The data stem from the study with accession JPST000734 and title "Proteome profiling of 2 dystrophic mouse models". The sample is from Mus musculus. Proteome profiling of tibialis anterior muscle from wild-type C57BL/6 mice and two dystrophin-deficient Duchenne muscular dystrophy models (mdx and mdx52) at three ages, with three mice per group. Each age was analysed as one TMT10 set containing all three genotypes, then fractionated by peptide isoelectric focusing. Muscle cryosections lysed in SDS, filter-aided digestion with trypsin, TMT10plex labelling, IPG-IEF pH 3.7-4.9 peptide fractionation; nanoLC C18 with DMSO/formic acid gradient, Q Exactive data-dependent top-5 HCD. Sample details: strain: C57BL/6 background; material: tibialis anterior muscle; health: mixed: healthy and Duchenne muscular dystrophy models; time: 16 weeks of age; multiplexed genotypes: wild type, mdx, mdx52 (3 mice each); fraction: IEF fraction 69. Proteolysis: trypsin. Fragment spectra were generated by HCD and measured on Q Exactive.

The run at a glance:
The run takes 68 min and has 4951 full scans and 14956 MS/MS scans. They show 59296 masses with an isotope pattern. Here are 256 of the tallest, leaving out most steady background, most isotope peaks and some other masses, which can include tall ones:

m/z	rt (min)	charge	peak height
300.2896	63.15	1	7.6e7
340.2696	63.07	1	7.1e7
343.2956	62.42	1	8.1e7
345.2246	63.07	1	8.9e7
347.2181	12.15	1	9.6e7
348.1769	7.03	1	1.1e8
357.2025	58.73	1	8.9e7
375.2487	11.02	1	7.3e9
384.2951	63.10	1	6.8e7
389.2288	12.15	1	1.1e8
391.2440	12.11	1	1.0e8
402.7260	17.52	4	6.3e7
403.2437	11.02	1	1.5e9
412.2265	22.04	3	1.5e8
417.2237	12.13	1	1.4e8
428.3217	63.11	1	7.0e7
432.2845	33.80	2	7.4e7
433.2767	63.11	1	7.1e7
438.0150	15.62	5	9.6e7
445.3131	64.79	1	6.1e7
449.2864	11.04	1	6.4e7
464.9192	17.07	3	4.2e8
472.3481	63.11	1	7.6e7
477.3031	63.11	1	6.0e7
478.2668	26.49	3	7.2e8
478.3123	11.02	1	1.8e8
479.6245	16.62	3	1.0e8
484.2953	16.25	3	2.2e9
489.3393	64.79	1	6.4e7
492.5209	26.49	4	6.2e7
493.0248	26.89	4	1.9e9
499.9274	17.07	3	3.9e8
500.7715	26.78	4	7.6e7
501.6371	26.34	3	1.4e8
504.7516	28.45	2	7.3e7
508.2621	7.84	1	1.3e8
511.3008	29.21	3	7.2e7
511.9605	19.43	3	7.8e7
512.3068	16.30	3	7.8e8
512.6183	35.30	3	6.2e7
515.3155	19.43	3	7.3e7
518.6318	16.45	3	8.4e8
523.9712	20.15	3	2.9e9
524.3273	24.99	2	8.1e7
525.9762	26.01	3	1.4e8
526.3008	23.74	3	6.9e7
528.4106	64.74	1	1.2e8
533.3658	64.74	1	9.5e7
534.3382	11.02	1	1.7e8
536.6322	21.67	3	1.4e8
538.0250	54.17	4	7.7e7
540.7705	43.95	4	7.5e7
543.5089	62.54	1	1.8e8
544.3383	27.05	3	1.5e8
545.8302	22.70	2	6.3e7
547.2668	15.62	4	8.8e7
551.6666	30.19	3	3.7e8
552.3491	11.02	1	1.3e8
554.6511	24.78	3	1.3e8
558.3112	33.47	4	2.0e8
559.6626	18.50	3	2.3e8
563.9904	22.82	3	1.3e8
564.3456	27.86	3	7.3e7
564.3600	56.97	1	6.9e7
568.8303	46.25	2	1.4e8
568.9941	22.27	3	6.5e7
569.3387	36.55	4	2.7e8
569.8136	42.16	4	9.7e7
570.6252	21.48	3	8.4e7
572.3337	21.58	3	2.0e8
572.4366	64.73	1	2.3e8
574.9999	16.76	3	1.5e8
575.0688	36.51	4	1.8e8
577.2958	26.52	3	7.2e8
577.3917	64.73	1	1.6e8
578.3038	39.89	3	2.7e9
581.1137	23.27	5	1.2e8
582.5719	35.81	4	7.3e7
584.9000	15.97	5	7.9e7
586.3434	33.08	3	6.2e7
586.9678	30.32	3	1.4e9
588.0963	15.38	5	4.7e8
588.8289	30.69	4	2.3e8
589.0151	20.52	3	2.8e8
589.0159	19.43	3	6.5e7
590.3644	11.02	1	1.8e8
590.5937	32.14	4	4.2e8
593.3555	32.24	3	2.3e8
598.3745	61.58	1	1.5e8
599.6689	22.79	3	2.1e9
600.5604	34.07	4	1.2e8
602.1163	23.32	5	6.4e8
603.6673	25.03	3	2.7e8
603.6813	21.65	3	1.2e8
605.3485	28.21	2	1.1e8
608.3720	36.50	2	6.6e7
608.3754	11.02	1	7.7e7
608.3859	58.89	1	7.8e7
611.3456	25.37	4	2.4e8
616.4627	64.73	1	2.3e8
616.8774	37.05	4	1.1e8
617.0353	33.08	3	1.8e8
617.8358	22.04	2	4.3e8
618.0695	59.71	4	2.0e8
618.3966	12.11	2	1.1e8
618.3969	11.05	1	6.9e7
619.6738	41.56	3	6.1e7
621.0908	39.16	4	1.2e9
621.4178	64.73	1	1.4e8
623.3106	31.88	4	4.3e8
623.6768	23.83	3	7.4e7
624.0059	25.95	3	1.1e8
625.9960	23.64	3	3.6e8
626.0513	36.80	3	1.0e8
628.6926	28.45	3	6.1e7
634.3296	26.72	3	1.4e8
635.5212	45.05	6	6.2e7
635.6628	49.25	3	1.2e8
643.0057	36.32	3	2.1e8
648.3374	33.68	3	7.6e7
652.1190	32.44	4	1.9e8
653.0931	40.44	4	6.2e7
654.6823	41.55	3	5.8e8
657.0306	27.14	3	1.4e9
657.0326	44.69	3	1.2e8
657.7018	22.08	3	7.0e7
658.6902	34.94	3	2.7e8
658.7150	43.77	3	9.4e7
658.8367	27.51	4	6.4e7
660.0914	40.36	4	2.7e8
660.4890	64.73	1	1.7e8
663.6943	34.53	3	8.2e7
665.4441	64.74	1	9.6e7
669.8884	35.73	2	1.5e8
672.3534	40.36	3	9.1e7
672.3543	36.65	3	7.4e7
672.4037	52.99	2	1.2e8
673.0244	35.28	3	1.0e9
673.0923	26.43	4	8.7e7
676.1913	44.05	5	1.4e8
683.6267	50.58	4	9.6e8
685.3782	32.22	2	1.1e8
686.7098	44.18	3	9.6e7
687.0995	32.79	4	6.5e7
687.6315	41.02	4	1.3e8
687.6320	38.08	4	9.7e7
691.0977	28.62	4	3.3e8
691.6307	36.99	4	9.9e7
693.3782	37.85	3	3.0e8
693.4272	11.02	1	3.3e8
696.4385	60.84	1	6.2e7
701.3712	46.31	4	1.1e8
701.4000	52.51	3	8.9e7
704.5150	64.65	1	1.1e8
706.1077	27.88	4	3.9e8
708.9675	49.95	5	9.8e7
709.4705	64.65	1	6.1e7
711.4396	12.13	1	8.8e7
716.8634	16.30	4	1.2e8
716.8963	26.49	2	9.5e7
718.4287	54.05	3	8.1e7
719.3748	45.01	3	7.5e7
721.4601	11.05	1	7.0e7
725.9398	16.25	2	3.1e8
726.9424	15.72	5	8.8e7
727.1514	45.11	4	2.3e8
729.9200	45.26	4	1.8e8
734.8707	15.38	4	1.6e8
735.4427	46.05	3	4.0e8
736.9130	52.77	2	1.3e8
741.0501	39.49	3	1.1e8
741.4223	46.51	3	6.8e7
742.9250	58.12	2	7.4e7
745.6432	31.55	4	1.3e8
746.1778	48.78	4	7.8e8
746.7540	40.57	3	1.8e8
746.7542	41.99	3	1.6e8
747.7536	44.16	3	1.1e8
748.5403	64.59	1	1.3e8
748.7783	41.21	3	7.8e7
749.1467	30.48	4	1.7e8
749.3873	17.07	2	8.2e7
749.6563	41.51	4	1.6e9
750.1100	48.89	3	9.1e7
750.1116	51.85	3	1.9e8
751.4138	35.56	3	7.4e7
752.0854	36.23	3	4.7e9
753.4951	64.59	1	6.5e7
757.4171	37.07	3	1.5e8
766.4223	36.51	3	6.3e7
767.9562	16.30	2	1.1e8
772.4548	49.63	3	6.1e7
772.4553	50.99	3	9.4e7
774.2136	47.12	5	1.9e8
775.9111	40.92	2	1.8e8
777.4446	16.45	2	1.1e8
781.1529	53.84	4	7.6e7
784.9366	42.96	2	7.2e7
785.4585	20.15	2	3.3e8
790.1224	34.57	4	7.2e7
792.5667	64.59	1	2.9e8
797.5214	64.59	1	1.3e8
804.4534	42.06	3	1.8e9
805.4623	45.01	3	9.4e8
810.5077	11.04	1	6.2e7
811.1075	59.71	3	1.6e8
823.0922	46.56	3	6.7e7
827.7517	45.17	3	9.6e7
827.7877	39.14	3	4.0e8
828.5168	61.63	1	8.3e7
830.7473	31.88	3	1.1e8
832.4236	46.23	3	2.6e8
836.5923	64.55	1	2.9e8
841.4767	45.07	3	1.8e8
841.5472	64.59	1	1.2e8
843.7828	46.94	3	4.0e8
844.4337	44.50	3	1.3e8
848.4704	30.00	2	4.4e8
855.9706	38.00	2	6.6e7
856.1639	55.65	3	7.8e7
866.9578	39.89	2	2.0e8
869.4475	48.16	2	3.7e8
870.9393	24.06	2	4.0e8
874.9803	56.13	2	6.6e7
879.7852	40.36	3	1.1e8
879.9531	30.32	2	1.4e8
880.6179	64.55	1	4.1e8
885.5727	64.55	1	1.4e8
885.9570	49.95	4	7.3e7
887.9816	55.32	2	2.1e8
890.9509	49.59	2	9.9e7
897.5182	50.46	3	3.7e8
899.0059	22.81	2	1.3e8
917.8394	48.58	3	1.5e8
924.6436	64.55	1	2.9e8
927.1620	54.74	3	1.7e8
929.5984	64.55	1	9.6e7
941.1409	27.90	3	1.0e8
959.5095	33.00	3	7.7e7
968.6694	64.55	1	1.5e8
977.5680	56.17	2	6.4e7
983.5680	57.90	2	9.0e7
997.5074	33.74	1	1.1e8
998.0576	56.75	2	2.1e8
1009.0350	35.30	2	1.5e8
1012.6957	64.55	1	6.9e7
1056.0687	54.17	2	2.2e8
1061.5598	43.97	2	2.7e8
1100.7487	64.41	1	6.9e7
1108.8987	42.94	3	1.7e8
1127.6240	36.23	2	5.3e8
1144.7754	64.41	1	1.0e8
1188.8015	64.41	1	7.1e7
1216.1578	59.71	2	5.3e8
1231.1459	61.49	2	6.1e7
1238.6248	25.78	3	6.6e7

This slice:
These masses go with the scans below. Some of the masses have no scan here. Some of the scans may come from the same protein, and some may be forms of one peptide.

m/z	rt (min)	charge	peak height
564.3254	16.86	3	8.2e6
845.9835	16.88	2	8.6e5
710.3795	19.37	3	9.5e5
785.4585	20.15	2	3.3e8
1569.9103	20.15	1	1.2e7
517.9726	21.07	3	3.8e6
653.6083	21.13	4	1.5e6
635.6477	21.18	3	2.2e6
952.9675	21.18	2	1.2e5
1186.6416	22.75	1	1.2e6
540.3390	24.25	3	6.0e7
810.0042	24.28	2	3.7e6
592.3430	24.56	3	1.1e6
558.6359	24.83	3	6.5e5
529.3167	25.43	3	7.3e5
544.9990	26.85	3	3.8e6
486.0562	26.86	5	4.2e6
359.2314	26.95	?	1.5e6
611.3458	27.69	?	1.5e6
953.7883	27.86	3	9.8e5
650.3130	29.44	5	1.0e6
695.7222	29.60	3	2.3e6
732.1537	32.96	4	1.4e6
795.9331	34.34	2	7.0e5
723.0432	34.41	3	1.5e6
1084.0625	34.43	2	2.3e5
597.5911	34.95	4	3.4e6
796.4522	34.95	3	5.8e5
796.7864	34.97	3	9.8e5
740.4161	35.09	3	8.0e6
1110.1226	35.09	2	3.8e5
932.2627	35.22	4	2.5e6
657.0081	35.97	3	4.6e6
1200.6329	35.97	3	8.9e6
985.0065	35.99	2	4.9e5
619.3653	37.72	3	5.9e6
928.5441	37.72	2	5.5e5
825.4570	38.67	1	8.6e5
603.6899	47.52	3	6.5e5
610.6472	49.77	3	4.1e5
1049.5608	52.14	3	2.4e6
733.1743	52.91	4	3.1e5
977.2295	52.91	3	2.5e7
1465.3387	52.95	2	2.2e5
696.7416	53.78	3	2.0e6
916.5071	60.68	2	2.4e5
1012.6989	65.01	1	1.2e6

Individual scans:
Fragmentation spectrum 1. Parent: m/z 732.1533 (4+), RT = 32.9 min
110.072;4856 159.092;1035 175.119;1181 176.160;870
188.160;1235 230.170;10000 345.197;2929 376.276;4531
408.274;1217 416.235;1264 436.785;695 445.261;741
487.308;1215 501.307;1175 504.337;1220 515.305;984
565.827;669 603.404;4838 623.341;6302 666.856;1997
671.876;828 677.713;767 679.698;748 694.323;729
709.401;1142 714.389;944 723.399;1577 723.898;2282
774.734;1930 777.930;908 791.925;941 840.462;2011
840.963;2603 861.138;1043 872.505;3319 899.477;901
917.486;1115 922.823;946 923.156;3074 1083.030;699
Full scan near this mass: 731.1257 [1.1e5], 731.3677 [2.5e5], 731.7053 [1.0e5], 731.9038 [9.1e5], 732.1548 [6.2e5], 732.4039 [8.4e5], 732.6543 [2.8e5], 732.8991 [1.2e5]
Fragment assignments: {"230.170": "intact tag", "623.341": "b7++", "110.072": "H immonium", "603.404": "y3", "376.276": "y1", "872.505": "y6", "345.197": "b1", "840.963": "y12++ iso1", "723.898": "b9++ iso1", "840.462": "y12++", "666.856": "b8++", "774.734": "b16+++", "723.399": "b9++", "416.235": "b2", "504.337": "y2", "487.308": "a3", "501.307": "b5++", "159.092": "W immonium", "515.305": "b3", "714.389": "b9-H2O++", "791.925": "b10++", "671.876": "y9++", "436.785": "b4++", "565.827": "b6++"}
Candidates: {"(+229.16)-DAVK(+229.16)EEDSLHWQRPGDVQK(+229.16) picked at isotope +1": 0.99}

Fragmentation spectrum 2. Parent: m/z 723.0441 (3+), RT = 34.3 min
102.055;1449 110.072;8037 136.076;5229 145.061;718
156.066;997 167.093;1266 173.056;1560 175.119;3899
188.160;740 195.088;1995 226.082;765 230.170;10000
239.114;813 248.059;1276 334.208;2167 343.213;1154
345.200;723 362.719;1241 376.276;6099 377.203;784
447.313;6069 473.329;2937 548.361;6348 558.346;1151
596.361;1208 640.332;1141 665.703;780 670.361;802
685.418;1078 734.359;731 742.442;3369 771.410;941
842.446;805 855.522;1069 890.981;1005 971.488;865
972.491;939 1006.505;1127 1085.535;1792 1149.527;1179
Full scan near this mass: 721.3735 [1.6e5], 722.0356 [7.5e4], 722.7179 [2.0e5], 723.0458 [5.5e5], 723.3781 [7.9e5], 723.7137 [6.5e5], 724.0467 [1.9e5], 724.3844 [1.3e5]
Fragment assignments: {"230.170": "intact tag", "110.072": "H immonium", "548.361": "y3", "376.276": "y1", "447.313": "y2", "136.076": "Y immonium", "742.442": "y5", "334.208": "y4-H2O++", "195.088": "internal-GH", "1085.535": "b7-CH4SO", "102.055": "E immonium", "167.093": "internal-GH-CO", "362.719": "y5-H2O++", "1149.527": "b7", "343.213": "y4++", "685.418": "y4", "855.522": "y6", "771.410": "b4-CH4SO", "972.491": "b6-CH4SO iso1", "971.488": "b6-CH4SO", "239.114": "internal-HT", "842.446": "b5-CH4SO", "670.361": "b3-CH4SO", "377.203": "b1", "734.359": "b3"}
Candidates: {"(+229.16)-M(+15.99)K(+100.02)ETAENYLGHTAK(+229.16)": 0.90}

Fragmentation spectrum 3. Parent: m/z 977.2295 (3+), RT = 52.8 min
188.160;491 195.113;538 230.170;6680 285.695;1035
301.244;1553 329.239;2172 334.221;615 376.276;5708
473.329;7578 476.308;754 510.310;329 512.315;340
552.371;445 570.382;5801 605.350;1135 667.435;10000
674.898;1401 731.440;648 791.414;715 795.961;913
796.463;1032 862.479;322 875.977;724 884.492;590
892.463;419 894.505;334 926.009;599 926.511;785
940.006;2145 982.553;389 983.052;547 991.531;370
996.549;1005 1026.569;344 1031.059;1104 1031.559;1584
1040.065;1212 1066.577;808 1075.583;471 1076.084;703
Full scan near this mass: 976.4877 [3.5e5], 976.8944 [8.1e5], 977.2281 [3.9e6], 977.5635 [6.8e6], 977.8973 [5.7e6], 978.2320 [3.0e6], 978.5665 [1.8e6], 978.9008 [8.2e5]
Fragment assignments: {"667.435": "y4", "473.329": "y2", "230.170": "intact tag", "570.382": "y3", "376.276": "y1", "329.239": "b1", "940.006": "b12++", "1031.559": "b14-NH3++", "301.244": "a1", "674.898": "b8++", "1040.065": "b14++", "605.350": "b3", "1031.059": "b14-H2O++", "285.695": "y3++", "796.463": "b10++ iso1", "996.549": "b13++", "795.961": "b10++", "1066.577": "b15-H2O++", "476.308": "b2", "875.977": "b11++", "791.414": "b5", "1076.084": "b15++ iso1", "731.440": "b9++", "334.221": "y4++", "195.113": "internal-PP", "1075.583": "b15++", "552.371": "y3-H2O", "892.463": "b6", "991.531": "b7"}
Candidates: {"(+229.16)-VFEGETVK(+229.16)LEC(+57.02)QISAIPPPK(+229.16)": 0.99}

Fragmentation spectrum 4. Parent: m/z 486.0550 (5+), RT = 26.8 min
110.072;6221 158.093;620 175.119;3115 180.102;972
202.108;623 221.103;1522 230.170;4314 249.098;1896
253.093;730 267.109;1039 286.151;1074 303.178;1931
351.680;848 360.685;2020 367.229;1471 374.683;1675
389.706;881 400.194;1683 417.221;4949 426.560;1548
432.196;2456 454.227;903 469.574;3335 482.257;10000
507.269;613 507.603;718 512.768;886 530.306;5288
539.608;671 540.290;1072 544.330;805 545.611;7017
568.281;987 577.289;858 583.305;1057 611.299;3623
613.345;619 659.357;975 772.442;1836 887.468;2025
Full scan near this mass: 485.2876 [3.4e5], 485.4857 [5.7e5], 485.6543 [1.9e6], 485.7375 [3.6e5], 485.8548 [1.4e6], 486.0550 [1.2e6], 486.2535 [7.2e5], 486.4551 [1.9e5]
Fragment assignments: {"482.257": "b2", "545.611": "b10+++", "110.072": "H immonium", "530.306": "y4", "417.221": "y3", "230.170": "intact tag", "611.299": "b3", "469.574": "b8+++", "175.119": "y1", "432.196": "b5++", "303.178": "y2", "249.098": "internal-EH-H2O", "400.194": "y3-NH3", "374.683": "b4++", "426.560": "b7+++", "367.229": "b1", "286.151": "y2-NH3", "583.305": "b11+++", "267.109": "internal-EH", "659.357": "internal-N(+0.98)GK(+229.16)E", "544.330": "internal-GK(+229.16)E", "253.093": "internal-HN(+0.98)", "507.603": "b9+++ iso1", "158.093": "y1-NH3", "613.345": "y5-CH4SO", "507.269": "b9+++"}
Candidates: {"(+229.16)-HDEHN(+0.98)GK(+229.16)ELDLM(+15.99)INQR picked at isotope +2": 0.90}

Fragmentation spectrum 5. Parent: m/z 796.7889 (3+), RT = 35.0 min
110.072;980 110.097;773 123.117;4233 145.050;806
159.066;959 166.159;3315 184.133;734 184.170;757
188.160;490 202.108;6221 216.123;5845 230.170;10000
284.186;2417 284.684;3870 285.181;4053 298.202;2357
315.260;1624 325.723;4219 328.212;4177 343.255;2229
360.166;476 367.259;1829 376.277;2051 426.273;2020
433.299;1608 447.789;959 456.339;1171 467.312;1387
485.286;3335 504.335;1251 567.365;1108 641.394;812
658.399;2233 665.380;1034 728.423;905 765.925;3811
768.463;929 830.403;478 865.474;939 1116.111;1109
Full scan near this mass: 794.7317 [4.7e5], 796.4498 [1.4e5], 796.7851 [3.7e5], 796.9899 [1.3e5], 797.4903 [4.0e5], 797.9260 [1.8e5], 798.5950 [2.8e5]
Fragment assignments: {"230.170": "intact tag", "658.399": "b4", "343.255": "b1", "376.277": "y1", "315.260": "a1", "433.299": "y2", "504.335": "y3", "456.339": "b2", "665.380": "y8++", "110.072": "H immonium", "865.474": "y12++", "728.423": "y5", "641.394": "y4"}
Candidates: {"(+229.16)-LLSDATVEK(+229.16)DESHAGK(+229.16) picked at isotope +1": 0.99}

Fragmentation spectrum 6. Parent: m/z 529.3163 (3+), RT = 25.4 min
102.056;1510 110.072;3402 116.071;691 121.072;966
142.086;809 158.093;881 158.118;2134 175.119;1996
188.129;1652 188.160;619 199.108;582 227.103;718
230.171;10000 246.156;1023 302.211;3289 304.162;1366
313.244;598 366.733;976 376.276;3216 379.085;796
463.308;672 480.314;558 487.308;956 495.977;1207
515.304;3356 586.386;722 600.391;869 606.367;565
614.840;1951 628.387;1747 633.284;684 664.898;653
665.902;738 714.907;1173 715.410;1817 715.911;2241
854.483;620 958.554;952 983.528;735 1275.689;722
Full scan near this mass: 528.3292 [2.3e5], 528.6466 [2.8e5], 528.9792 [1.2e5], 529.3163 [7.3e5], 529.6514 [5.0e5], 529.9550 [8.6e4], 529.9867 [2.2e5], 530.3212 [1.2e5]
Fragment assignments: {"230.171": "intact tag", "515.304": "b2", "302.211": "y3++", "376.276": "y1", "628.387": "b3", "102.056": "E immonium", "366.733": "y4++", "487.308": "a2", "958.554": "y6", "600.391": "a3", "983.528": "b6", "586.386": "y3-NH3", "854.483": "b5"}
Candidates: {"(+229.16)-GK(+100.02)LPEEARK(+229.16)": 0.90}

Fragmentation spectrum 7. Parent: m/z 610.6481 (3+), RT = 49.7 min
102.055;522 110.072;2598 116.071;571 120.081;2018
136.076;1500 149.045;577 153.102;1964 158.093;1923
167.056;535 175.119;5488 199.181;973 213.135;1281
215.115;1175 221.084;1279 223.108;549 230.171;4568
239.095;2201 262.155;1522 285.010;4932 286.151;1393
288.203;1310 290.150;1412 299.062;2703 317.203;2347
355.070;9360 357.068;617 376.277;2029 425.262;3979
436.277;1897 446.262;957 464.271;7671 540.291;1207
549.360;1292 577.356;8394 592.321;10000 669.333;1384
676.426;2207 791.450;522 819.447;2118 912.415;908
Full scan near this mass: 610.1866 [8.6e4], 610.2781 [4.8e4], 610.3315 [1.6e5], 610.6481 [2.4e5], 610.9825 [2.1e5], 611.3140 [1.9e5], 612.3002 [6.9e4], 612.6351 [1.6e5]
Fragment assignments: no assignments
Candidates: no reliable match

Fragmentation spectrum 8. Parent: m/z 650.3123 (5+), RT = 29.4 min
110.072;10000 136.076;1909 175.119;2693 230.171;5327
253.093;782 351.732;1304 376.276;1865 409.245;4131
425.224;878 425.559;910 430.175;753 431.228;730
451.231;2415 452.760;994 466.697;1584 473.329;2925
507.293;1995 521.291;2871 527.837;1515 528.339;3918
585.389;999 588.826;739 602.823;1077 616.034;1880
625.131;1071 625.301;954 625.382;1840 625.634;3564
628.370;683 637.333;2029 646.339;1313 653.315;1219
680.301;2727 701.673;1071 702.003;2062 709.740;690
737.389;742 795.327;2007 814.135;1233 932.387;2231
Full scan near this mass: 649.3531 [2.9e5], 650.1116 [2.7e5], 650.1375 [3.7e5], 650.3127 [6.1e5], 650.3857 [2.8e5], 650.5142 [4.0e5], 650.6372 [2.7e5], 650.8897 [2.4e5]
Fragment assignments: {"110.072": "H immonium", "230.171": "intact tag", "409.245": "b3++", "625.634": "b12+++ iso1", "521.291": "b5++", "680.301": "y5", "175.119": "y1", "451.231": "y3", "932.387": "y7", "702.003": "b15+++ iso1", "637.333": "b7-H2O++", "795.327": "y6", "136.076": "Y immonium", "466.697": "y7++", "646.339": "b7++", "351.732": "b2++", "602.823": "b6++", "701.673": "b15+++", "452.760": "b4++", "625.301": "b12+++", "253.093": "internal-HD", "431.228": "b7+++"}
Candidates: {"(+229.16)-K(+229.16)DDSHYSLC(+57.02)HGDTAGVIHDNDFER picked at isotope +1": 0.99}

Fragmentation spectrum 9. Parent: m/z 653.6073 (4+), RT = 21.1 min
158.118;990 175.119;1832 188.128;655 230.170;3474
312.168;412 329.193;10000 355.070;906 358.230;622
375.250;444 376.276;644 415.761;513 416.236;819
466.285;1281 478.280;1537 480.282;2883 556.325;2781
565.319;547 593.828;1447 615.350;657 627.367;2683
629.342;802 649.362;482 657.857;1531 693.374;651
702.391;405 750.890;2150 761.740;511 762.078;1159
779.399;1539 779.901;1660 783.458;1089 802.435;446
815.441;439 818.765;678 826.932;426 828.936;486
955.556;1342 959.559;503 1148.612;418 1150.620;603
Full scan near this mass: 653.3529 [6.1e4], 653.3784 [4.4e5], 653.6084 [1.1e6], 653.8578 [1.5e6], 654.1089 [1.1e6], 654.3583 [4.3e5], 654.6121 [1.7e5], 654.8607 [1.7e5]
Fragment assignments: {"329.193": "y3", "230.170": "intact tag", "480.282": "b5++", "556.325": "y9++", "627.367": "internal-PGK(+229.16)D", "750.890": "b12++", "175.119": "y1", "779.901": "b13++ iso1", "779.399": "b13++", "478.280": "y7++", "657.857": "b10++", "593.828": "b8++", "955.556": "y7", "762.078": "b18+++ iso1", "416.236": "b2", "629.342": "b9++", "693.374": "b11++", "565.319": "b7++", "415.761": "b4++", "761.740": "b18+++", "959.559": "b5", "828.936": "b14++", "649.362": "y11++", "826.932": "y16++", "312.168": "y3-NH3"}
Candidates: {"(+229.16)-GEK(+229.16)GEP(+15.99)GGAGADGVPGK(+229.16)DGPR": 0.75}

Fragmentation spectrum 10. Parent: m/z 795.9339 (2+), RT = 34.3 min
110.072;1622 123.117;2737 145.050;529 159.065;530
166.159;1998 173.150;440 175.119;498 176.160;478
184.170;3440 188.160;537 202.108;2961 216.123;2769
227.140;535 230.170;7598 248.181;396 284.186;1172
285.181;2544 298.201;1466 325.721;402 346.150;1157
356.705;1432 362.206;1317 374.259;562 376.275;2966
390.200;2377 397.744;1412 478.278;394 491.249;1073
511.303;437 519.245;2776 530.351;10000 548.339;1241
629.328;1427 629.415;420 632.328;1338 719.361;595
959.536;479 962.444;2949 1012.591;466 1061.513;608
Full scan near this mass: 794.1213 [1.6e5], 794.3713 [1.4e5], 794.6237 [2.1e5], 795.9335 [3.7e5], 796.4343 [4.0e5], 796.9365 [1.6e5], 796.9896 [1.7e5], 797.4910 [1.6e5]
Fragment assignments: {"530.351": "y3", "230.170": "intact tag", "376.275": "y1", "962.444": "b6", "519.245": "b2", "390.200": "b1", "632.328": "b3", "362.206": "a1", "491.249": "a2", "1061.513": "b7", "719.361": "b4", "959.536": "y7", "629.415": "y4"}
Candidates: {"(+229.16)-C(+57.02)EISENVPGK(+229.16)": 0.99}

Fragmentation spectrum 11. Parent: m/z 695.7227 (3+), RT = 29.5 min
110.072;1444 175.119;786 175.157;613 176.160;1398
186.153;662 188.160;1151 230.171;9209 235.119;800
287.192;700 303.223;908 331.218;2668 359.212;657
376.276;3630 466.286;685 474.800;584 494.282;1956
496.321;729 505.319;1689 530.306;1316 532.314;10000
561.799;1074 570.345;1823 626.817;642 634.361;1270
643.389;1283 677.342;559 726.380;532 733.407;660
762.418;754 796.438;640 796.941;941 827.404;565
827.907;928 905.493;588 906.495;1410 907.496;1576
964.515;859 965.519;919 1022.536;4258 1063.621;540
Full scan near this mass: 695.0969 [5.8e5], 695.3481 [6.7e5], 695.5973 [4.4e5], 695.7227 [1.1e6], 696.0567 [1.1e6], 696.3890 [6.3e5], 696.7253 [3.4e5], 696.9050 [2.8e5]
Fragment assignments: {"532.314": "b5++", "230.171": "intact tag", "1022.536": "y6", "376.276": "y1", "331.218": "b1", "494.282": "b2", "570.345": "internal-PK(+229.16)D", "505.319": "y2", "634.361": "y3", "796.941": "y9++ iso1", "303.223": "a1", "762.418": "y4", "466.286": "a2", "733.407": "internal-YPK(+229.16)D", "796.438": "y9++", "474.800": "b4++", "1063.621": "b5"}
Candidates: {"(+229.16)-TYPK(+229.16)DPYQEEK(+229.16)": 0.99}

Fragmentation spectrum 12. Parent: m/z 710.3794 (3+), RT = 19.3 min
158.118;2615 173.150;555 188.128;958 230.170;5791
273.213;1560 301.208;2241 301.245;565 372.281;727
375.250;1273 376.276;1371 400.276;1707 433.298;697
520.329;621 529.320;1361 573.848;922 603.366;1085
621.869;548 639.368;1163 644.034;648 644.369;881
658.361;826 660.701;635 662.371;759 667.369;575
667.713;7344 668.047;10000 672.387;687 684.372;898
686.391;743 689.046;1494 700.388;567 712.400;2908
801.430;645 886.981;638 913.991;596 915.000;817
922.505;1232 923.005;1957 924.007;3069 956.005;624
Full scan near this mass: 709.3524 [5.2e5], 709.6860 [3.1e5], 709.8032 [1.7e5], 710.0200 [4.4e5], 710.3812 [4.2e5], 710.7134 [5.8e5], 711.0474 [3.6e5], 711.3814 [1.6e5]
Fragment assignments: {"230.170": "intact tag", "301.208": "b1", "400.276": "b2", "273.213": "a1", "689.046": "prec-CH4SO+++", "376.276": "y1", "529.320": "b3", "603.366": "y4-CH4SO", "658.361": "b4", "372.281": "a2", "433.298": "y2", "520.329": "y3", "667.369": "y4"}
Candidates: {"(+229.16)-AVEEM(+15.99)NGK(+229.16)EM(+15.99)SGK(+229.16)": 0.99}

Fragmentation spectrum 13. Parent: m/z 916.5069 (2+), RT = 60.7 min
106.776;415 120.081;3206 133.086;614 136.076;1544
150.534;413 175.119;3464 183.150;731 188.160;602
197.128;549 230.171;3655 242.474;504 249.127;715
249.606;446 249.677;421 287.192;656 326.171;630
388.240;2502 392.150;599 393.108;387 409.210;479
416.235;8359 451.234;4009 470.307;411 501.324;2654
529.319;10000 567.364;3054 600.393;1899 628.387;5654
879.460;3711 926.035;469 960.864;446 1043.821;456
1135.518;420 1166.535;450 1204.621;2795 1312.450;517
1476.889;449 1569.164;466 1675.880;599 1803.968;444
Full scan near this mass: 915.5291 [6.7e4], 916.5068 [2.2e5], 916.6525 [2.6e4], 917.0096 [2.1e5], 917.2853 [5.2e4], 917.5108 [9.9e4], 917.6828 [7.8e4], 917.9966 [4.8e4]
Fragment assignments: {"529.319": "b3", "416.235": "b2", "628.387": "b4", "451.234": "y3", "879.460": "y7", "230.171": "intact tag", "175.119": "y1", "1204.621": "y10", "501.324": "a3", "388.240": "a2", "600.393": "a4", "287.192": "b1", "326.171": "internal-PLD", "392.150": "internal-LDM(+31.99)", "197.128": "internal-VP"}
Candidates: {"(+229.16)-GELVPLDTVLDM(+31.99)LR": 0.90}

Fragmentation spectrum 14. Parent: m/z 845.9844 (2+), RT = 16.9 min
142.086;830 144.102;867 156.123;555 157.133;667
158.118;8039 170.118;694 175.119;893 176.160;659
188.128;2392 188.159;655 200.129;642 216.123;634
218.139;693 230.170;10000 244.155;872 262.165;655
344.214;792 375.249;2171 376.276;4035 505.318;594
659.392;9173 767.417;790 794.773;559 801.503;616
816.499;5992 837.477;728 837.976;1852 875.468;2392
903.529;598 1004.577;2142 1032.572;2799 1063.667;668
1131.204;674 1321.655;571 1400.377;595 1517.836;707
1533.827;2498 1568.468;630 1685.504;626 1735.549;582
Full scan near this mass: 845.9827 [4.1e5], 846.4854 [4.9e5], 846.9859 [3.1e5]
Fragment assignments: {"230.170": "intact tag", "659.392": "y4", "816.499": "b3", "376.276": "y1", "1032.572": "b5", "875.468": "y6", "1004.577": "a5", "344.214": "b1", "837.477": "prec-NH3++", "903.529": "b4", "505.318": "y2"}
Candidates: {"(+229.16)-NK(+229.16)DSEPGEK(+229.16)": 0.99}

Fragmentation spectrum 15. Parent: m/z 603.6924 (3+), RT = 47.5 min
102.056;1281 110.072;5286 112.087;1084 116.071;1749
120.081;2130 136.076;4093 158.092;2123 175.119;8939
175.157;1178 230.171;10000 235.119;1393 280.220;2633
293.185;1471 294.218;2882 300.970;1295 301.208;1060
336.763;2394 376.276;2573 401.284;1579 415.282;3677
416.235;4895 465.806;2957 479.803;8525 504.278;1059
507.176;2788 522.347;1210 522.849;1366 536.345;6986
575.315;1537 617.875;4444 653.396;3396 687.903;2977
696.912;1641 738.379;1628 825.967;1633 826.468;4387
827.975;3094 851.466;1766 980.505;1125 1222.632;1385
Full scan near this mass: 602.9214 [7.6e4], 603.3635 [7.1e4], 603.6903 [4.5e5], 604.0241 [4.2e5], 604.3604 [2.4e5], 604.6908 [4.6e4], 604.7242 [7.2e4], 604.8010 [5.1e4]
Fragment assignments: {"230.171": "intact tag", "175.119": "y1", "479.803": "b4++", "536.345": "b5++", "617.875": "b6++", "136.076": "Y immonium", "415.282": "b3++", "653.396": "b7++", "687.903": "b8-H2O++", "294.218": "b1++", "158.092": "y1-NH3", "851.466": "y7", "696.912": "b8++", "738.379": "y6", "575.315": "y5", "1222.632": "y10", "102.056": "E immonium", "980.505": "y8", "112.087": "R-NH3 immonium", "504.278": "y4"}
Candidates: {"(+229.16)-K(+229.16)IEELYASLER": 0.99}

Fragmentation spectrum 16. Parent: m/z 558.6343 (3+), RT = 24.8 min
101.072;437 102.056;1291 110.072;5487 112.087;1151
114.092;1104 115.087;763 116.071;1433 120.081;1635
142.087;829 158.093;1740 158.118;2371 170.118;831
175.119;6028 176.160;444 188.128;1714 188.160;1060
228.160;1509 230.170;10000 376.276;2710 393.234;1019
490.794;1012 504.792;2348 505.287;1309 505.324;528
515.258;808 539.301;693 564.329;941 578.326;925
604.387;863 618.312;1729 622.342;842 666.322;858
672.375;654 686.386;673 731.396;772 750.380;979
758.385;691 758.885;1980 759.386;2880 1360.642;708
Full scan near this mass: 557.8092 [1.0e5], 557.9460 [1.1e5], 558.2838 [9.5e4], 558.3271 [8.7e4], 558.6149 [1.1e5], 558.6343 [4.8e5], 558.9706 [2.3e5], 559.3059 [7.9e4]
Fragment assignments: {"230.170": "intact tag", "175.119": "y1", "504.792": "b4++", "158.093": "y1-NH3", "120.081": "F immonium", "102.056": "E immonium", "112.087": "R-NH3 immonium", "393.234": "b1", "578.326": "b5++", "666.322": "y5", "101.072": "Q immonium"}
Candidates: {"(+229.16)-YEK(+229.16)EFSQER": 0.98}

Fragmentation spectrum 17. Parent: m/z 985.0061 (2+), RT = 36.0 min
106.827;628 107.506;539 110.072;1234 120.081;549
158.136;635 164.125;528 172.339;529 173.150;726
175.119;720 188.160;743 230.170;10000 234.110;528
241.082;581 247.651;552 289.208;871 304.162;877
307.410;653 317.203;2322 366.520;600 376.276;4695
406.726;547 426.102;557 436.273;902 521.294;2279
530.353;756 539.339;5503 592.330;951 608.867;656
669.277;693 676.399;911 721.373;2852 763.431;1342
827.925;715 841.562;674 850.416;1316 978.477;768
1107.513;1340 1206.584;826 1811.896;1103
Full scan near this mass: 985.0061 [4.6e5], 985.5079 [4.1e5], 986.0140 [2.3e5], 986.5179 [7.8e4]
Fragment assignments: {"230.170": "intact tag", "539.339": "y2", "376.276": "y1", "721.373": "b5", "317.203": "b1", "521.294": "b3", "763.431": "y4", "1107.513": "b8", "850.416": "b6", "110.072": "H immonium", "592.330": "b4", "676.399": "y3", "436.273": "a2", "289.208": "a1", "1206.584": "b9", "978.477": "b7", "120.081": "F immonium"}
Candidates: {"(+229.16)-SFGAEEQEVSHYK(+229.16)": 0.99}

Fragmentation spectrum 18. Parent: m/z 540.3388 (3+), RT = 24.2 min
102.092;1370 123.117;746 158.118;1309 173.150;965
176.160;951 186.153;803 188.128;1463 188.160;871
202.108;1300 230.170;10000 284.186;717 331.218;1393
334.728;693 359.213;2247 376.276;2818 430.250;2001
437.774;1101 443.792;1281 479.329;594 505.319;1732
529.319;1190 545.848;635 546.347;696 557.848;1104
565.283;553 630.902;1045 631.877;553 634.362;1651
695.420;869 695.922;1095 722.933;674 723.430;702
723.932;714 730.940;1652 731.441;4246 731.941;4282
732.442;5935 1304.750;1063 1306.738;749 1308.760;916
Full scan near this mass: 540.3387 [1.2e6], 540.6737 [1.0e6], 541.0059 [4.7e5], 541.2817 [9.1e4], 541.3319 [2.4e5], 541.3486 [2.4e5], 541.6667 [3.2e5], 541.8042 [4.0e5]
Fragment assignments: {"230.170": "intact tag", "376.276": "y1", "359.213": "b1", "430.250": "b2", "505.319": "y2", "634.362": "y3", "331.218": "a1", "443.792": "b4++", "529.319": "b3", "557.848": "b6++", "630.902": "y7++", "546.347": "y5++ iso1", "545.848": "y5++"}
Candidates: {"(+229.16)-EAVK(+229.16)VEEK(+229.16)": 0.99}

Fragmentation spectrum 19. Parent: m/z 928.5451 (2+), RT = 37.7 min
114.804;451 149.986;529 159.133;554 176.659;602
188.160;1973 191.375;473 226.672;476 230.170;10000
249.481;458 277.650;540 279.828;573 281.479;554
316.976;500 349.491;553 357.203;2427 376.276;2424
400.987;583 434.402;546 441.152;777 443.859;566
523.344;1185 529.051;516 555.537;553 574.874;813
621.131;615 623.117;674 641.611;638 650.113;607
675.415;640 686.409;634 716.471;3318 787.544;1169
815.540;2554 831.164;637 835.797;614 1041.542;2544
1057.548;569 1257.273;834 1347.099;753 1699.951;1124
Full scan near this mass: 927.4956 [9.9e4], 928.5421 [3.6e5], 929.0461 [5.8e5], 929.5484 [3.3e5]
Fragment assignments: {"230.170": "intact tag", "716.471": "b2", "815.540": "b3", "1041.542": "y6", "376.276": "y1", "523.344": "y2", "787.544": "a3", "686.409": "y3"}
Candidates: {"(+229.16)-EK(+229.16)VPEEYFK(+229.16)": 0.98}

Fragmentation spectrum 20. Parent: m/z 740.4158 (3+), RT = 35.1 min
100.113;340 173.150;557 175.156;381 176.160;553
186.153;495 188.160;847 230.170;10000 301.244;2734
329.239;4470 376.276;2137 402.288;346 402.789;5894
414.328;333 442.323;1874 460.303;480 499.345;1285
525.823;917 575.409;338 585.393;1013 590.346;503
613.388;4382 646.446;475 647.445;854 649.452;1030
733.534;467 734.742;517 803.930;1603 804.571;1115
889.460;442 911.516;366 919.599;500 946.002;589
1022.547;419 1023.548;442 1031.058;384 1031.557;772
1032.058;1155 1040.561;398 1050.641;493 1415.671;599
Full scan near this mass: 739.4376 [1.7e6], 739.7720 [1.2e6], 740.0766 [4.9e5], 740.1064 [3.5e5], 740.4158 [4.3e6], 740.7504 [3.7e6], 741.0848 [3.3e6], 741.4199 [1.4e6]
Fragment assignments: {"230.170": "intact tag", "402.789": "y3++", "329.239": "b1", "613.388": "b4", "301.244": "a1", "376.276": "y1", "442.323": "b2", "803.930": "y10++", "499.345": "b3", "804.571": "y3", "585.393": "a4", "525.823": "y5++", "1415.671": "b11", "946.002": "y13++", "734.742": "prec-NH3+++", "590.346": "y6++", "919.599": "y4", "1050.641": "y5", "460.303": "y4++", "733.534": "y2", "889.460": "y12++", "1023.548": "b8-H2O iso1", "1022.547": "b8-H2O", "1040.561": "b8", "911.516": "b7", "414.328": "a2"}
Candidates: {"(+229.16)-VLGNPSNEEMN(+0.98)AK(+229.16)K(+229.16)": 0.99}

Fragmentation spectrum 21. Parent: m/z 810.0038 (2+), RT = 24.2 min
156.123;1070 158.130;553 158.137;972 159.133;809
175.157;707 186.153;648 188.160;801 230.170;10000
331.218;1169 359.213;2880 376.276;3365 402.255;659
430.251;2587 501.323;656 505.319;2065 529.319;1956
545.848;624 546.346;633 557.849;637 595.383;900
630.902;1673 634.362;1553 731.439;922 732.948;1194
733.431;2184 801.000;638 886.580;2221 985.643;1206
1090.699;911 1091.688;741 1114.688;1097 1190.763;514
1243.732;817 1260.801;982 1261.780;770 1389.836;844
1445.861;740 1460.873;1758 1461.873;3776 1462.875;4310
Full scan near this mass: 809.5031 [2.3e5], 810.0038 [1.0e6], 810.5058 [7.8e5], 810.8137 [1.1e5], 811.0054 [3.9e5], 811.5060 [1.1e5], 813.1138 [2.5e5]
Same neutral mass as scan 18, in a different charge state and at about the same time. Shared peaks include scan 18's b2, b3, b6++, y1, y2, y3, y5++ and y7++.
Fragment assignments: {"230.170": "intact tag", "376.276": "y1", "359.213": "b1", "430.251": "b2", "886.580": "b4", "733.431": "y4", "505.319": "y2", "529.319": "b3", "630.902": "y7++", "634.362": "y3", "985.643": "b5", "331.218": "a1", "1114.688": "b6", "1260.801": "y7", "1090.699": "y5", "595.383": "y6++", "1243.732": "b7", "402.255": "a2", "501.323": "a3", "801.000": "prec-H2O++", "557.849": "b6++", "546.346": "y5++ iso1", "545.848": "y5++"}
Candidates: {"(+229.16)-EAVK(+229.16)VEEK(+229.16)": 0.99}

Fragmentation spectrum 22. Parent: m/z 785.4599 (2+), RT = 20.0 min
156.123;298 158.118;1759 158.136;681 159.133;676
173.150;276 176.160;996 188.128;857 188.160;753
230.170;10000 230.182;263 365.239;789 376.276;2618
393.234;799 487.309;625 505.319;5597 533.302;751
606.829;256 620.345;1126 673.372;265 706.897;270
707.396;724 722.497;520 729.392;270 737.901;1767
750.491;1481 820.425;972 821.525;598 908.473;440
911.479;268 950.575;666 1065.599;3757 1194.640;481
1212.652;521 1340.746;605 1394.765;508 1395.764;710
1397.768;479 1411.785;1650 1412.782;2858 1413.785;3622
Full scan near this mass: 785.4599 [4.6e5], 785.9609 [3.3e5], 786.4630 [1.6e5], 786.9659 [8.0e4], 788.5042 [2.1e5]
Fragment assignments: {"230.170": "intact tag", "505.319": "y2", "1065.599": "b5", "376.276": "y1", "750.491": "b2", "620.345": "y3", "820.425": "y5", "393.234": "b1", "365.239": "a1", "533.302": "b5++", "950.575": "b4", "487.309": "y2-H2O", "821.525": "b3", "722.497": "a2", "1194.640": "b6", "673.372": "internal-K(+229.16)AED"}
Candidates: {"(+229.16)-YK(+229.16)AEDEK(+229.16)": 0.99}

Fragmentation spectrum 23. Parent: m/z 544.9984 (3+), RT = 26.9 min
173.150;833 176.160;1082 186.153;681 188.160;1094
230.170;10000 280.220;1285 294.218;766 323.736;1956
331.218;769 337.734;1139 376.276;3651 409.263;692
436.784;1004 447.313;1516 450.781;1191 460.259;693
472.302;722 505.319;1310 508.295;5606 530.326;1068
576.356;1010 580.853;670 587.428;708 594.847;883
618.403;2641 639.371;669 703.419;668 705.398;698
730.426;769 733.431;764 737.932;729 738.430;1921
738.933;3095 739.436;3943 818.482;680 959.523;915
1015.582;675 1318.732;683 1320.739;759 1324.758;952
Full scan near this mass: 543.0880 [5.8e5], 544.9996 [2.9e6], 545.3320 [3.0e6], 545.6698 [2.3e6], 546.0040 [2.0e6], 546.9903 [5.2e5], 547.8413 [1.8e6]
Fragment assignments: {"230.170": "intact tag", "508.295": "b5++", "376.276": "y1", "618.403": "y3", "505.319": "y2", "450.781": "b4++", "337.734": "b2++", "959.523": "y6", "294.218": "b1++", "733.431": "y4", "587.428": "b1", "1015.582": "b5"}
Candidates: {"(+229.16)-K(+229.16)SPEDLEK(+229.16)": 0.99}

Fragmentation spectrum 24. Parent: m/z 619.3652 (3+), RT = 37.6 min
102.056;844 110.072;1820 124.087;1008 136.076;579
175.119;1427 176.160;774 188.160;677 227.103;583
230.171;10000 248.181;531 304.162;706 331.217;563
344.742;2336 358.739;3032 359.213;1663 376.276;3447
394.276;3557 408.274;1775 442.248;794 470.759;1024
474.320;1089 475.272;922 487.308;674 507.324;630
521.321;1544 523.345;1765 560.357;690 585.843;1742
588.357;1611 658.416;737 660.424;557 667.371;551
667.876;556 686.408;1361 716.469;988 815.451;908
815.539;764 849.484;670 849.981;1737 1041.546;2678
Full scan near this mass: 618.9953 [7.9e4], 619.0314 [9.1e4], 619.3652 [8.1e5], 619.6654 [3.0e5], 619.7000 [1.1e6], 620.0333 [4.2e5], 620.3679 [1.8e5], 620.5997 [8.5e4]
Same neutral mass as scan 19, at another charge and at about the same time. Shared peaks include scan 19's b2, b3, y1, y2, y3 and y6.
Fragment assignments: {"230.171": "intact tag", "376.276": "y1", "358.739": "b2++", "1041.546": "y6", "408.274": "b3++", "523.345": "y2", "585.843": "b6++", "359.213": "b1", "521.321": "b5++", "686.408": "y3", "716.469": "b2", "815.451": "y4", "102.056": "E immonium", "815.539": "b3", "136.076": "Y immonium", "331.217": "a1", "667.876": "b7++ iso1", "667.371": "b7++"}
Candidates: {"(+229.16)-EK(+229.16)VPEEYFK(+229.16)": 0.99}

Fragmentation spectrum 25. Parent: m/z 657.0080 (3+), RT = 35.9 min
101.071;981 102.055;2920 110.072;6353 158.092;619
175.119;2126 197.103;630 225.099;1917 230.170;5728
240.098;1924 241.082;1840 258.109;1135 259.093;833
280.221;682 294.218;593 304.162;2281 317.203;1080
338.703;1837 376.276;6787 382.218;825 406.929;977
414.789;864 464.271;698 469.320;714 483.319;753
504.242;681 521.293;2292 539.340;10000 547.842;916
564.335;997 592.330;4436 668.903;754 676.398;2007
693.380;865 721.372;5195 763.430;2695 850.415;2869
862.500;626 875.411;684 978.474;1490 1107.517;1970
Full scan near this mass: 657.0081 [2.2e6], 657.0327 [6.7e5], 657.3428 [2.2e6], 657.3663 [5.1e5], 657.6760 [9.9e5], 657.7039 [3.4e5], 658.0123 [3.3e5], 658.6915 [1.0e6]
The same neutral mass as scan 17, at another charge and at about the same time. Shared peaks include scan 17's b5, b6, b7, b8, y1, y2, y3 and y4.
Fragment assignments: {"539.340": "y2", "376.276": "y1", "110.072": "H immonium", "230.170": "intact tag", "721.372": "b5", "592.330": "b4", "102.055": "E immonium", "850.415": "b6", "763.430": "y4", "521.293": "b3", "676.398": "y3", "1107.517": "b8", "240.098": "internal-EQ-H2O", "225.099": "internal-SH", "241.082": "internal-EE-H2O", "338.703": "y3++", "978.474": "b7", "258.109": "internal-EQ", "317.203": "b1", "564.335": "a4", "101.071": "Q immonium", "693.380": "a5", "259.093": "internal-EE", "382.218": "y4++", "464.271": "b2", "197.103": "internal-SH-CO", "862.500": "y5"}
Candidates: {"(+229.16)-SFGAEEQEVSHYK(+229.16)": 0.99}

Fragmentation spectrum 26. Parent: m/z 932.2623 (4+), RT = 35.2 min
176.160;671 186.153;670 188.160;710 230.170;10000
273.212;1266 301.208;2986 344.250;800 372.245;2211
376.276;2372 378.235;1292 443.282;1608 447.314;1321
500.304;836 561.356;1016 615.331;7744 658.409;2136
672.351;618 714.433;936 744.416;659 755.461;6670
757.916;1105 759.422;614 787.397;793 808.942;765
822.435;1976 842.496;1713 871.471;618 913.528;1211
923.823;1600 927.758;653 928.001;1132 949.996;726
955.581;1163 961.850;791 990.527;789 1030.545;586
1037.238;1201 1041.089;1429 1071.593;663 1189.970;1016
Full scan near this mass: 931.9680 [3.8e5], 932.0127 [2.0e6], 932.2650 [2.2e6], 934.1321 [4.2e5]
Fragment assignments: {"230.170": "intact tag", "615.331": "b5", "755.461": "y5", "301.208": "b1", "376.276": "y1", "372.245": "b2", "658.409": "y4", "842.496": "y6", "443.282": "b3", "1041.089": "y16++", "447.314": "y2", "378.235": "y5++", "273.212": "a1", "913.528": "y13++", "955.581": "y7", "928.001": "prec-NH3++++", "561.356": "y3", "714.433": "y9++", "500.304": "b4", "344.250": "a2", "927.758": "prec-H2O++++", "672.351": "b6", "871.471": "internal-PATEK(+229.16)D"}
Candidates: {"(+229.16)-AAAGDGP(+15.99)SASEK(+229.16)EPSAPATEK(+229.16)DLSPPNAK(+229.16)": 0.35}

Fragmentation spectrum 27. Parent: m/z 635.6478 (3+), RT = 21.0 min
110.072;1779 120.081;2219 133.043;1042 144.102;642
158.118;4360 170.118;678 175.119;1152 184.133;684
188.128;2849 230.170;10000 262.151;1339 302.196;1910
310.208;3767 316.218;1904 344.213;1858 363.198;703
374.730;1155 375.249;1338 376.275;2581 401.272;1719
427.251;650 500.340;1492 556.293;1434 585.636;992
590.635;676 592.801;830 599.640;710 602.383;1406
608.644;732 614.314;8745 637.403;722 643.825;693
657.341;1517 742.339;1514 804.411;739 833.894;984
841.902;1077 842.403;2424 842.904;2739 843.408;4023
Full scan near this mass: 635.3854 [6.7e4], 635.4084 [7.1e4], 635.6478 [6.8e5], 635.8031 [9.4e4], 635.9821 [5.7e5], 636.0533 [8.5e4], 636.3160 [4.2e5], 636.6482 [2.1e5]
Fragment assignments: {"230.170": "intact tag", "614.314": "prec-CH4SO+++", "310.208": "y3++", "376.275": "y1", "120.081": "F immonium", "316.218": "a1", "344.213": "b1", "657.341": "b4-CH4SO", "556.293": "b3-CH4SO", "602.383": "y3-NH3", "374.730": "y4++", "133.043": "C(cam) immonium", "592.801": "y7++", "804.411": "b5-CH4SO", "427.251": "b2-CH4SO"}
Candidates: {"(+229.16)-NM(+15.99)ETFC(+57.02)EESRK(+229.16)": 0.99}

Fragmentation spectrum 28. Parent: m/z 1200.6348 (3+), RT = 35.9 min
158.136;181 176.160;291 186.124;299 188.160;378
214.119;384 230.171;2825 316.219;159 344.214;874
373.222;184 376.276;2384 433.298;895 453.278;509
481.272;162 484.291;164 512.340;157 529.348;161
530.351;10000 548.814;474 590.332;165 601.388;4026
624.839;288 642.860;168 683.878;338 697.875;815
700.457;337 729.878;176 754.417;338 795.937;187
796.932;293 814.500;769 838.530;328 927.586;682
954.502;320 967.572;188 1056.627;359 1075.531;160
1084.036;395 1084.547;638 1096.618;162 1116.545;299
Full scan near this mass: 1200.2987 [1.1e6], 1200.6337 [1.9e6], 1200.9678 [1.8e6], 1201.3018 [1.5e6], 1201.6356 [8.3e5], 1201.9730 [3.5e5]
Fragment assignments: {"530.351": "y3", "601.388": "y4", "230.171": "intact tag", "376.276": "y1", "433.298": "y2", "344.214": "b1", "814.500": "y6", "927.586": "y7", "453.278": "a2", "548.814": "b5++", "214.119": "internal-VN", "1056.627": "y8", "700.457": "y5", "838.530": "b3", "186.124": "internal-VN-CO", "967.572": "b4", "729.878": "b8++", "484.291": "b4++", "481.272": "b2", "1096.618": "b5", "316.219": "a1", "512.340": "y3-H2O"}
Candidates: {"(+229.16)-NHK(+229.16)EEM(+15.99)SQLTGQNSGDVNVEINVAPGK(+229.16) picked at isotope +1": 0.95}

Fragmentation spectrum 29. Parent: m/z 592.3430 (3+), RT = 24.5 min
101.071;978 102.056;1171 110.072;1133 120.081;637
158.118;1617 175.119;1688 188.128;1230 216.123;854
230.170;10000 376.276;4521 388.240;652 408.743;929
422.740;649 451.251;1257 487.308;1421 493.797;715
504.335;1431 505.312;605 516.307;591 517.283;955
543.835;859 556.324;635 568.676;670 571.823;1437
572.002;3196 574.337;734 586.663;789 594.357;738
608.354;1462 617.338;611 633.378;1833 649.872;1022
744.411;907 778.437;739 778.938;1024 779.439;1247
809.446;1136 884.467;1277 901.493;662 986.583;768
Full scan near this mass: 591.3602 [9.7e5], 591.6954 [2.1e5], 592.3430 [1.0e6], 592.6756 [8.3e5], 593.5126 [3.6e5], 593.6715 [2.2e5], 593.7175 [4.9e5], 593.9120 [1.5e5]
Fragment assignments: {"230.170": "intact tag", "376.276": "y1", "633.378": "y3", "571.823": "b8++", "504.335": "y2", "487.308": "y2-NH3", "884.467": "b6-NH3", "451.251": "b6++", "102.056": "E immonium", "101.071": "Q immonium", "744.411": "y4-NH3", "586.663": "prec-NH3+++", "901.493": "b6", "422.740": "b5++"}
Candidates: {"(+229.16)-LRESEGLQEQK(+229.16)": 0.99}

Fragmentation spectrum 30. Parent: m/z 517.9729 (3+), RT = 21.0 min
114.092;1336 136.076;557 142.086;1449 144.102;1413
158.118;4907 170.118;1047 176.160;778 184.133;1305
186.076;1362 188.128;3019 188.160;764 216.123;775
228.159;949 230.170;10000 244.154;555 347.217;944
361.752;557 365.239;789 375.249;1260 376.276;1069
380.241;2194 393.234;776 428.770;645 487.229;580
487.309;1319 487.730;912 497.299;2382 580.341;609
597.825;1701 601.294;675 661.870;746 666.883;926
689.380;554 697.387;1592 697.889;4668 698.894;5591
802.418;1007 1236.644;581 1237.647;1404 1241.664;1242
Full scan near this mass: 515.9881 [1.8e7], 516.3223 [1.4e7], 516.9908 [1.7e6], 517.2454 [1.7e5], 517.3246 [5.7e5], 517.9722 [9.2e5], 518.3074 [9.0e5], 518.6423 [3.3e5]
Fragment assignments: {"230.170": "intact tag", "487.309": "y2", "376.276": "y1", "802.418": "y5", "365.239": "a1", "393.234": "b1", "580.341": "y6++", "136.076": "Y immonium"}
Candidates: {"(+229.16)-YK(+229.16)AEDE(-18.01)K(+229.16)": 0.25, "(+229.16)-YK(+229.16)AED(-18.01)EK(+229.16)": 0.10}

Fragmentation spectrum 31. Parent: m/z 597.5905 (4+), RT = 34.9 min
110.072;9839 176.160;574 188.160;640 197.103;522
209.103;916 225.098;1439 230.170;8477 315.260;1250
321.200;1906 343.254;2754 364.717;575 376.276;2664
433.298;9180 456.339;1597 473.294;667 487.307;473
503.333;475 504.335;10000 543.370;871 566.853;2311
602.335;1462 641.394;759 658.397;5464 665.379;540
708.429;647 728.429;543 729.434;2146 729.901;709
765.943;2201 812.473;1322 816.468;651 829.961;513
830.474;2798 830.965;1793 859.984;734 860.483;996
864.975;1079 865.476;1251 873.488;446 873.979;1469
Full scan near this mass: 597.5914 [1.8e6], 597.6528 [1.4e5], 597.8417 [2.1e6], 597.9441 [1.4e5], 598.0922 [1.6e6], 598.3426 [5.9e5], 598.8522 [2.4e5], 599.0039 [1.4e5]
Fragment assignments: {"504.335": "y3", "110.072": "H immonium", "433.298": "y2", "230.170": "intact tag", "658.397": "b4", "343.254": "b1", "376.276": "y1", "765.943": "b10++", "729.434": "b5", "321.200": "y4++", "456.339": "b2", "873.979": "b12++", "602.335": "internal-EK(+229.16)D", "225.098": "internal-SH", "812.473": "b6-H2O", "865.476": "y12++", "315.260": "a1", "864.975": "b12-H2O++", "209.103": "internal-HA", "543.370": "b3", "641.394": "y4", "729.901": "y9++", "473.294": "internal-K(+229.16)D", "708.429": "b9++", "364.717": "y5++", "728.429": "y5", "665.379": "y8++", "197.103": "internal-SH-CO", "829.961": "y11++", "487.307": "y3-NH3"}
Candidates: {"(+229.16)-LLSDATVEK(+229.16)DESHAGK(+229.16)": 0.99}

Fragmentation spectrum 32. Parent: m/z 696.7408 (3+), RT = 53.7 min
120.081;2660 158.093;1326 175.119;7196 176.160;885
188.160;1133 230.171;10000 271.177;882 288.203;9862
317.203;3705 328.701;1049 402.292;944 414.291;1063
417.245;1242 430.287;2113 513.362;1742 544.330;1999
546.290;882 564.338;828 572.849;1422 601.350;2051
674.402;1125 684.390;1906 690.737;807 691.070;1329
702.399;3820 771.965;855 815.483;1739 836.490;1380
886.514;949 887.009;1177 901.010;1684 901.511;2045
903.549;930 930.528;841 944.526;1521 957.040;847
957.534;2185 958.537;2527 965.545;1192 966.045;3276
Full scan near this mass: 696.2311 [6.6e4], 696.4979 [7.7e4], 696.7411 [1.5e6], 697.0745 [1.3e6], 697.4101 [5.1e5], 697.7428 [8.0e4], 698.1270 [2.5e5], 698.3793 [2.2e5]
Fragment assignments: {"230.171": "intact tag", "288.203": "y2", "175.119": "y1", "702.399": "b5", "317.203": "b1", "430.287": "b2", "601.350": "b4", "901.511": "b12++ iso1", "544.330": "b3", "684.390": "b5-H2O", "815.483": "b6", "901.010": "b12++", "944.526": "b7", "572.849": "y7++", "836.490": "b11++", "691.070": "prec-NH3+++", "158.093": "y1-NH3", "417.245": "y3", "887.009": "y13++ iso1", "674.402": "a5", "886.514": "y13++", "402.292": "a2", "903.549": "y5", "271.177": "y2-NH3", "546.290": "y4", "771.965": "b10++", "564.338": "y7-NH3++", "690.737": "prec-H2O+++"}
Candidates: {"(+229.16)-SLNGTIEQLK(+229.16)EELR": 0.99}

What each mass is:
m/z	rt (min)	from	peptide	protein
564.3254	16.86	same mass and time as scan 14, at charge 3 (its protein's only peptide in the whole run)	(+229.16)-NK(+229.16)DSEPGEK(+229.16)	Sfr1 (rests on one peptide)
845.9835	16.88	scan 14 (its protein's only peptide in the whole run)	(+229.16)-NK(+229.16)DSEPGEK(+229.16)	Sfr1 (rests on one peptide)
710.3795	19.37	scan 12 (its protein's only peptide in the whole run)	(+229.16)-AVEEM(+15.99)NGK(+229.16)EM(+15.99)SGK(+229.16)	Pabpc4 (rests on one peptide)
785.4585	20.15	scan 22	(+229.16)-YK(+229.16)AEDEK(+229.16)	Hspa8
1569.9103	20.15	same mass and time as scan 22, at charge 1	(+229.16)-YK(+229.16)AEDEK(+229.16)	Hspa8
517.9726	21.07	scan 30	(+229.16)-YK(+229.16)AEDE(-18.01)K(+229.16) (only a guess)	Hspa8, if the peptide is right
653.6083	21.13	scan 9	(+229.16)-GEK(+229.16)GEP(+15.99)GGAGADGVPGK(+229.16)DGPR (uncertain)	Col3a1, if the peptide is right
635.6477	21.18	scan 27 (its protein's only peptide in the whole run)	(+229.16)-NM(+15.99)ETFC(+57.02)EESRK(+229.16)	Lars1 (rests on one peptide)
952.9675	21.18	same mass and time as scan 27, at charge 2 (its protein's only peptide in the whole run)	(+229.16)-NM(+15.99)ETFC(+57.02)EESRK(+229.16)	Lars1 (rests on one peptide)
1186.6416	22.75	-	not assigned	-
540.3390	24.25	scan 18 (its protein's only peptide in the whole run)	(+229.16)-EAVK(+229.16)VEEK(+229.16)	Epb41 (rests on one peptide)
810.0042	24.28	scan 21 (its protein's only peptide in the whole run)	(+229.16)-EAVK(+229.16)VEEK(+229.16)	Epb41 (rests on one peptide)
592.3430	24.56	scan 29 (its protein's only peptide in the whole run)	(+229.16)-LRESEGLQEQK(+229.16)	Tex10 (rests on one peptide)
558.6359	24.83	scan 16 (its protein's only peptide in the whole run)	(+229.16)-YEK(+229.16)EFSQER	Zdhhc20 (rests on one peptide)
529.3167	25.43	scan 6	(+229.16)-GK(+100.02)LPEEARK(+229.16)	Gpi
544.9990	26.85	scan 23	(+229.16)-K(+229.16)SPEDLEK(+229.16)	Gpi
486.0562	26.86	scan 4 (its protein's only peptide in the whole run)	(+229.16)-HDEHN(+0.98)GK(+229.16)ELDLM(+15.99)INQR picked at isotope +2	Ppp1r3a (rests on one peptide)
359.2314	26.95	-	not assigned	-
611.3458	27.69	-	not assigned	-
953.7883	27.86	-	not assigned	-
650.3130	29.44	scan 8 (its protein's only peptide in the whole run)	(+229.16)-K(+229.16)DDSHYSLC(+57.02)HGDTAGVIHDNDFER picked at isotope +1	Ppp1r3a (rests on one peptide)
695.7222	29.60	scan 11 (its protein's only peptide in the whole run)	(+229.16)-TYPK(+229.16)DPYQEEK(+229.16)	Acp2 (rests on one peptide)
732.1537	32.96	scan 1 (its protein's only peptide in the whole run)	(+229.16)-DAVK(+229.16)EEDSLHWQRPGDVQK(+229.16) picked at isotope +1	Pzp (rests on one peptide)
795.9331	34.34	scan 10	(+229.16)-C(+57.02)EISENVPGK(+229.16)	Mybpc1
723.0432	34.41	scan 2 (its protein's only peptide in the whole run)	(+229.16)-M(+15.99)K(+100.02)ETAENYLGHTAK(+229.16)	Hspa9 (rests on one peptide)
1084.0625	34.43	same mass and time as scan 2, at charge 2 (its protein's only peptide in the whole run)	(+229.16)-M(+15.99)K(+100.02)ETAENYLGHTAK(+229.16)	Hspa9 (rests on one peptide)
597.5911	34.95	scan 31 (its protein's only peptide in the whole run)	(+229.16)-LLSDATVEK(+229.16)DESHAGK(+229.16)	Fam50a (rests on one peptide)
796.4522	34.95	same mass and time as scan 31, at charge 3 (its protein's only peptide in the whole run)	(+229.16)-LLSDATVEK(+229.16)DESHAGK(+229.16)	Fam50a (rests on one peptide)
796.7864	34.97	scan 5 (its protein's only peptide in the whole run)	(+229.16)-LLSDATVEK(+229.16)DESHAGK(+229.16) picked at isotope +1	Fam50a (rests on one peptide)
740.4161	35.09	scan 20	(+229.16)-VLGNPSNEEMN(+0.98)AK(+229.16)K(+229.16)	Myl1
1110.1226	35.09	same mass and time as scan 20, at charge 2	(+229.16)-VLGNPSNEEMN(+0.98)AK(+229.16)K(+229.16)	Myl1
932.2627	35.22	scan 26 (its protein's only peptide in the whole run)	(+229.16)-AAAGDGP(+15.99)SASEK(+229.16)EPSAPATEK(+229.16)DLSPPNAK(+229.16) (only a guess)	Mylk2, if the peptide is right (rests on one peptide)
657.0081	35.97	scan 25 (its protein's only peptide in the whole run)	(+229.16)-SFGAEEQEVSHYK(+229.16)	Tap2 (rests on one peptide)
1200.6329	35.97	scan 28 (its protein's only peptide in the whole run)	(+229.16)-NHK(+229.16)EEM(+15.99)SQLTGQNSGDVNVEINVAPGK(+229.16) picked at isotope +1	KRT9 of Homo sapiens (or a close relative), a contaminant (rests on one peptide)
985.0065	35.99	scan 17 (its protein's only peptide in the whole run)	(+229.16)-SFGAEEQEVSHYK(+229.16)	Tap2 (rests on one peptide)
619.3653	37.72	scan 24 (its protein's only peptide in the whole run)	(+229.16)-EK(+229.16)VPEEYFK(+229.16)	Ccnyl1 (rests on one peptide)
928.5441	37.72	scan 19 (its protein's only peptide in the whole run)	(+229.16)-EK(+229.16)VPEEYFK(+229.16)	Ccnyl1 (rests on one peptide)
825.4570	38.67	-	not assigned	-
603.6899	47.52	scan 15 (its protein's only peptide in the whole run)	(+229.16)-K(+229.16)IEELYASLER	Bltp2 (rests on one peptide)
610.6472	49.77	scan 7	not assigned	-
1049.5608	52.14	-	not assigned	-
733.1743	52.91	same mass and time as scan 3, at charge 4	(+229.16)-VFEGETVK(+229.16)LEC(+57.02)QISAIPPPK(+229.16)	Myot
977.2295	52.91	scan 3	(+229.16)-VFEGETVK(+229.16)LEC(+57.02)QISAIPPPK(+229.16)	Myot
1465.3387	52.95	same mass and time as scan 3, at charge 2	(+229.16)-VFEGETVK(+229.16)LEC(+57.02)QISAIPPPK(+229.16)	Myot
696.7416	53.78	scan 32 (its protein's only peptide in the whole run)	(+229.16)-SLNGTIEQLK(+229.16)EELR	Uaca (rests on one peptide)
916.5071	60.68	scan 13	(+229.16)-GELVPLDTVLDM(+31.99)LR	Ak1
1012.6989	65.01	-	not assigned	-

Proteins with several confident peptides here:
- Scans 4 and 8: 2 peptides of Protein phosphatase 1 regulatory subunit 3A (Ppp1r3a, Q99MR9). These scans cover residues 313-328 and 757-780 of its 1089 residues.
- Scans 6 and 23: 2 peptides of Glucose-6-phosphate isomerase (Gpi, P06745). These scans cover residues 439-447 and 454-461 of its 558 residues.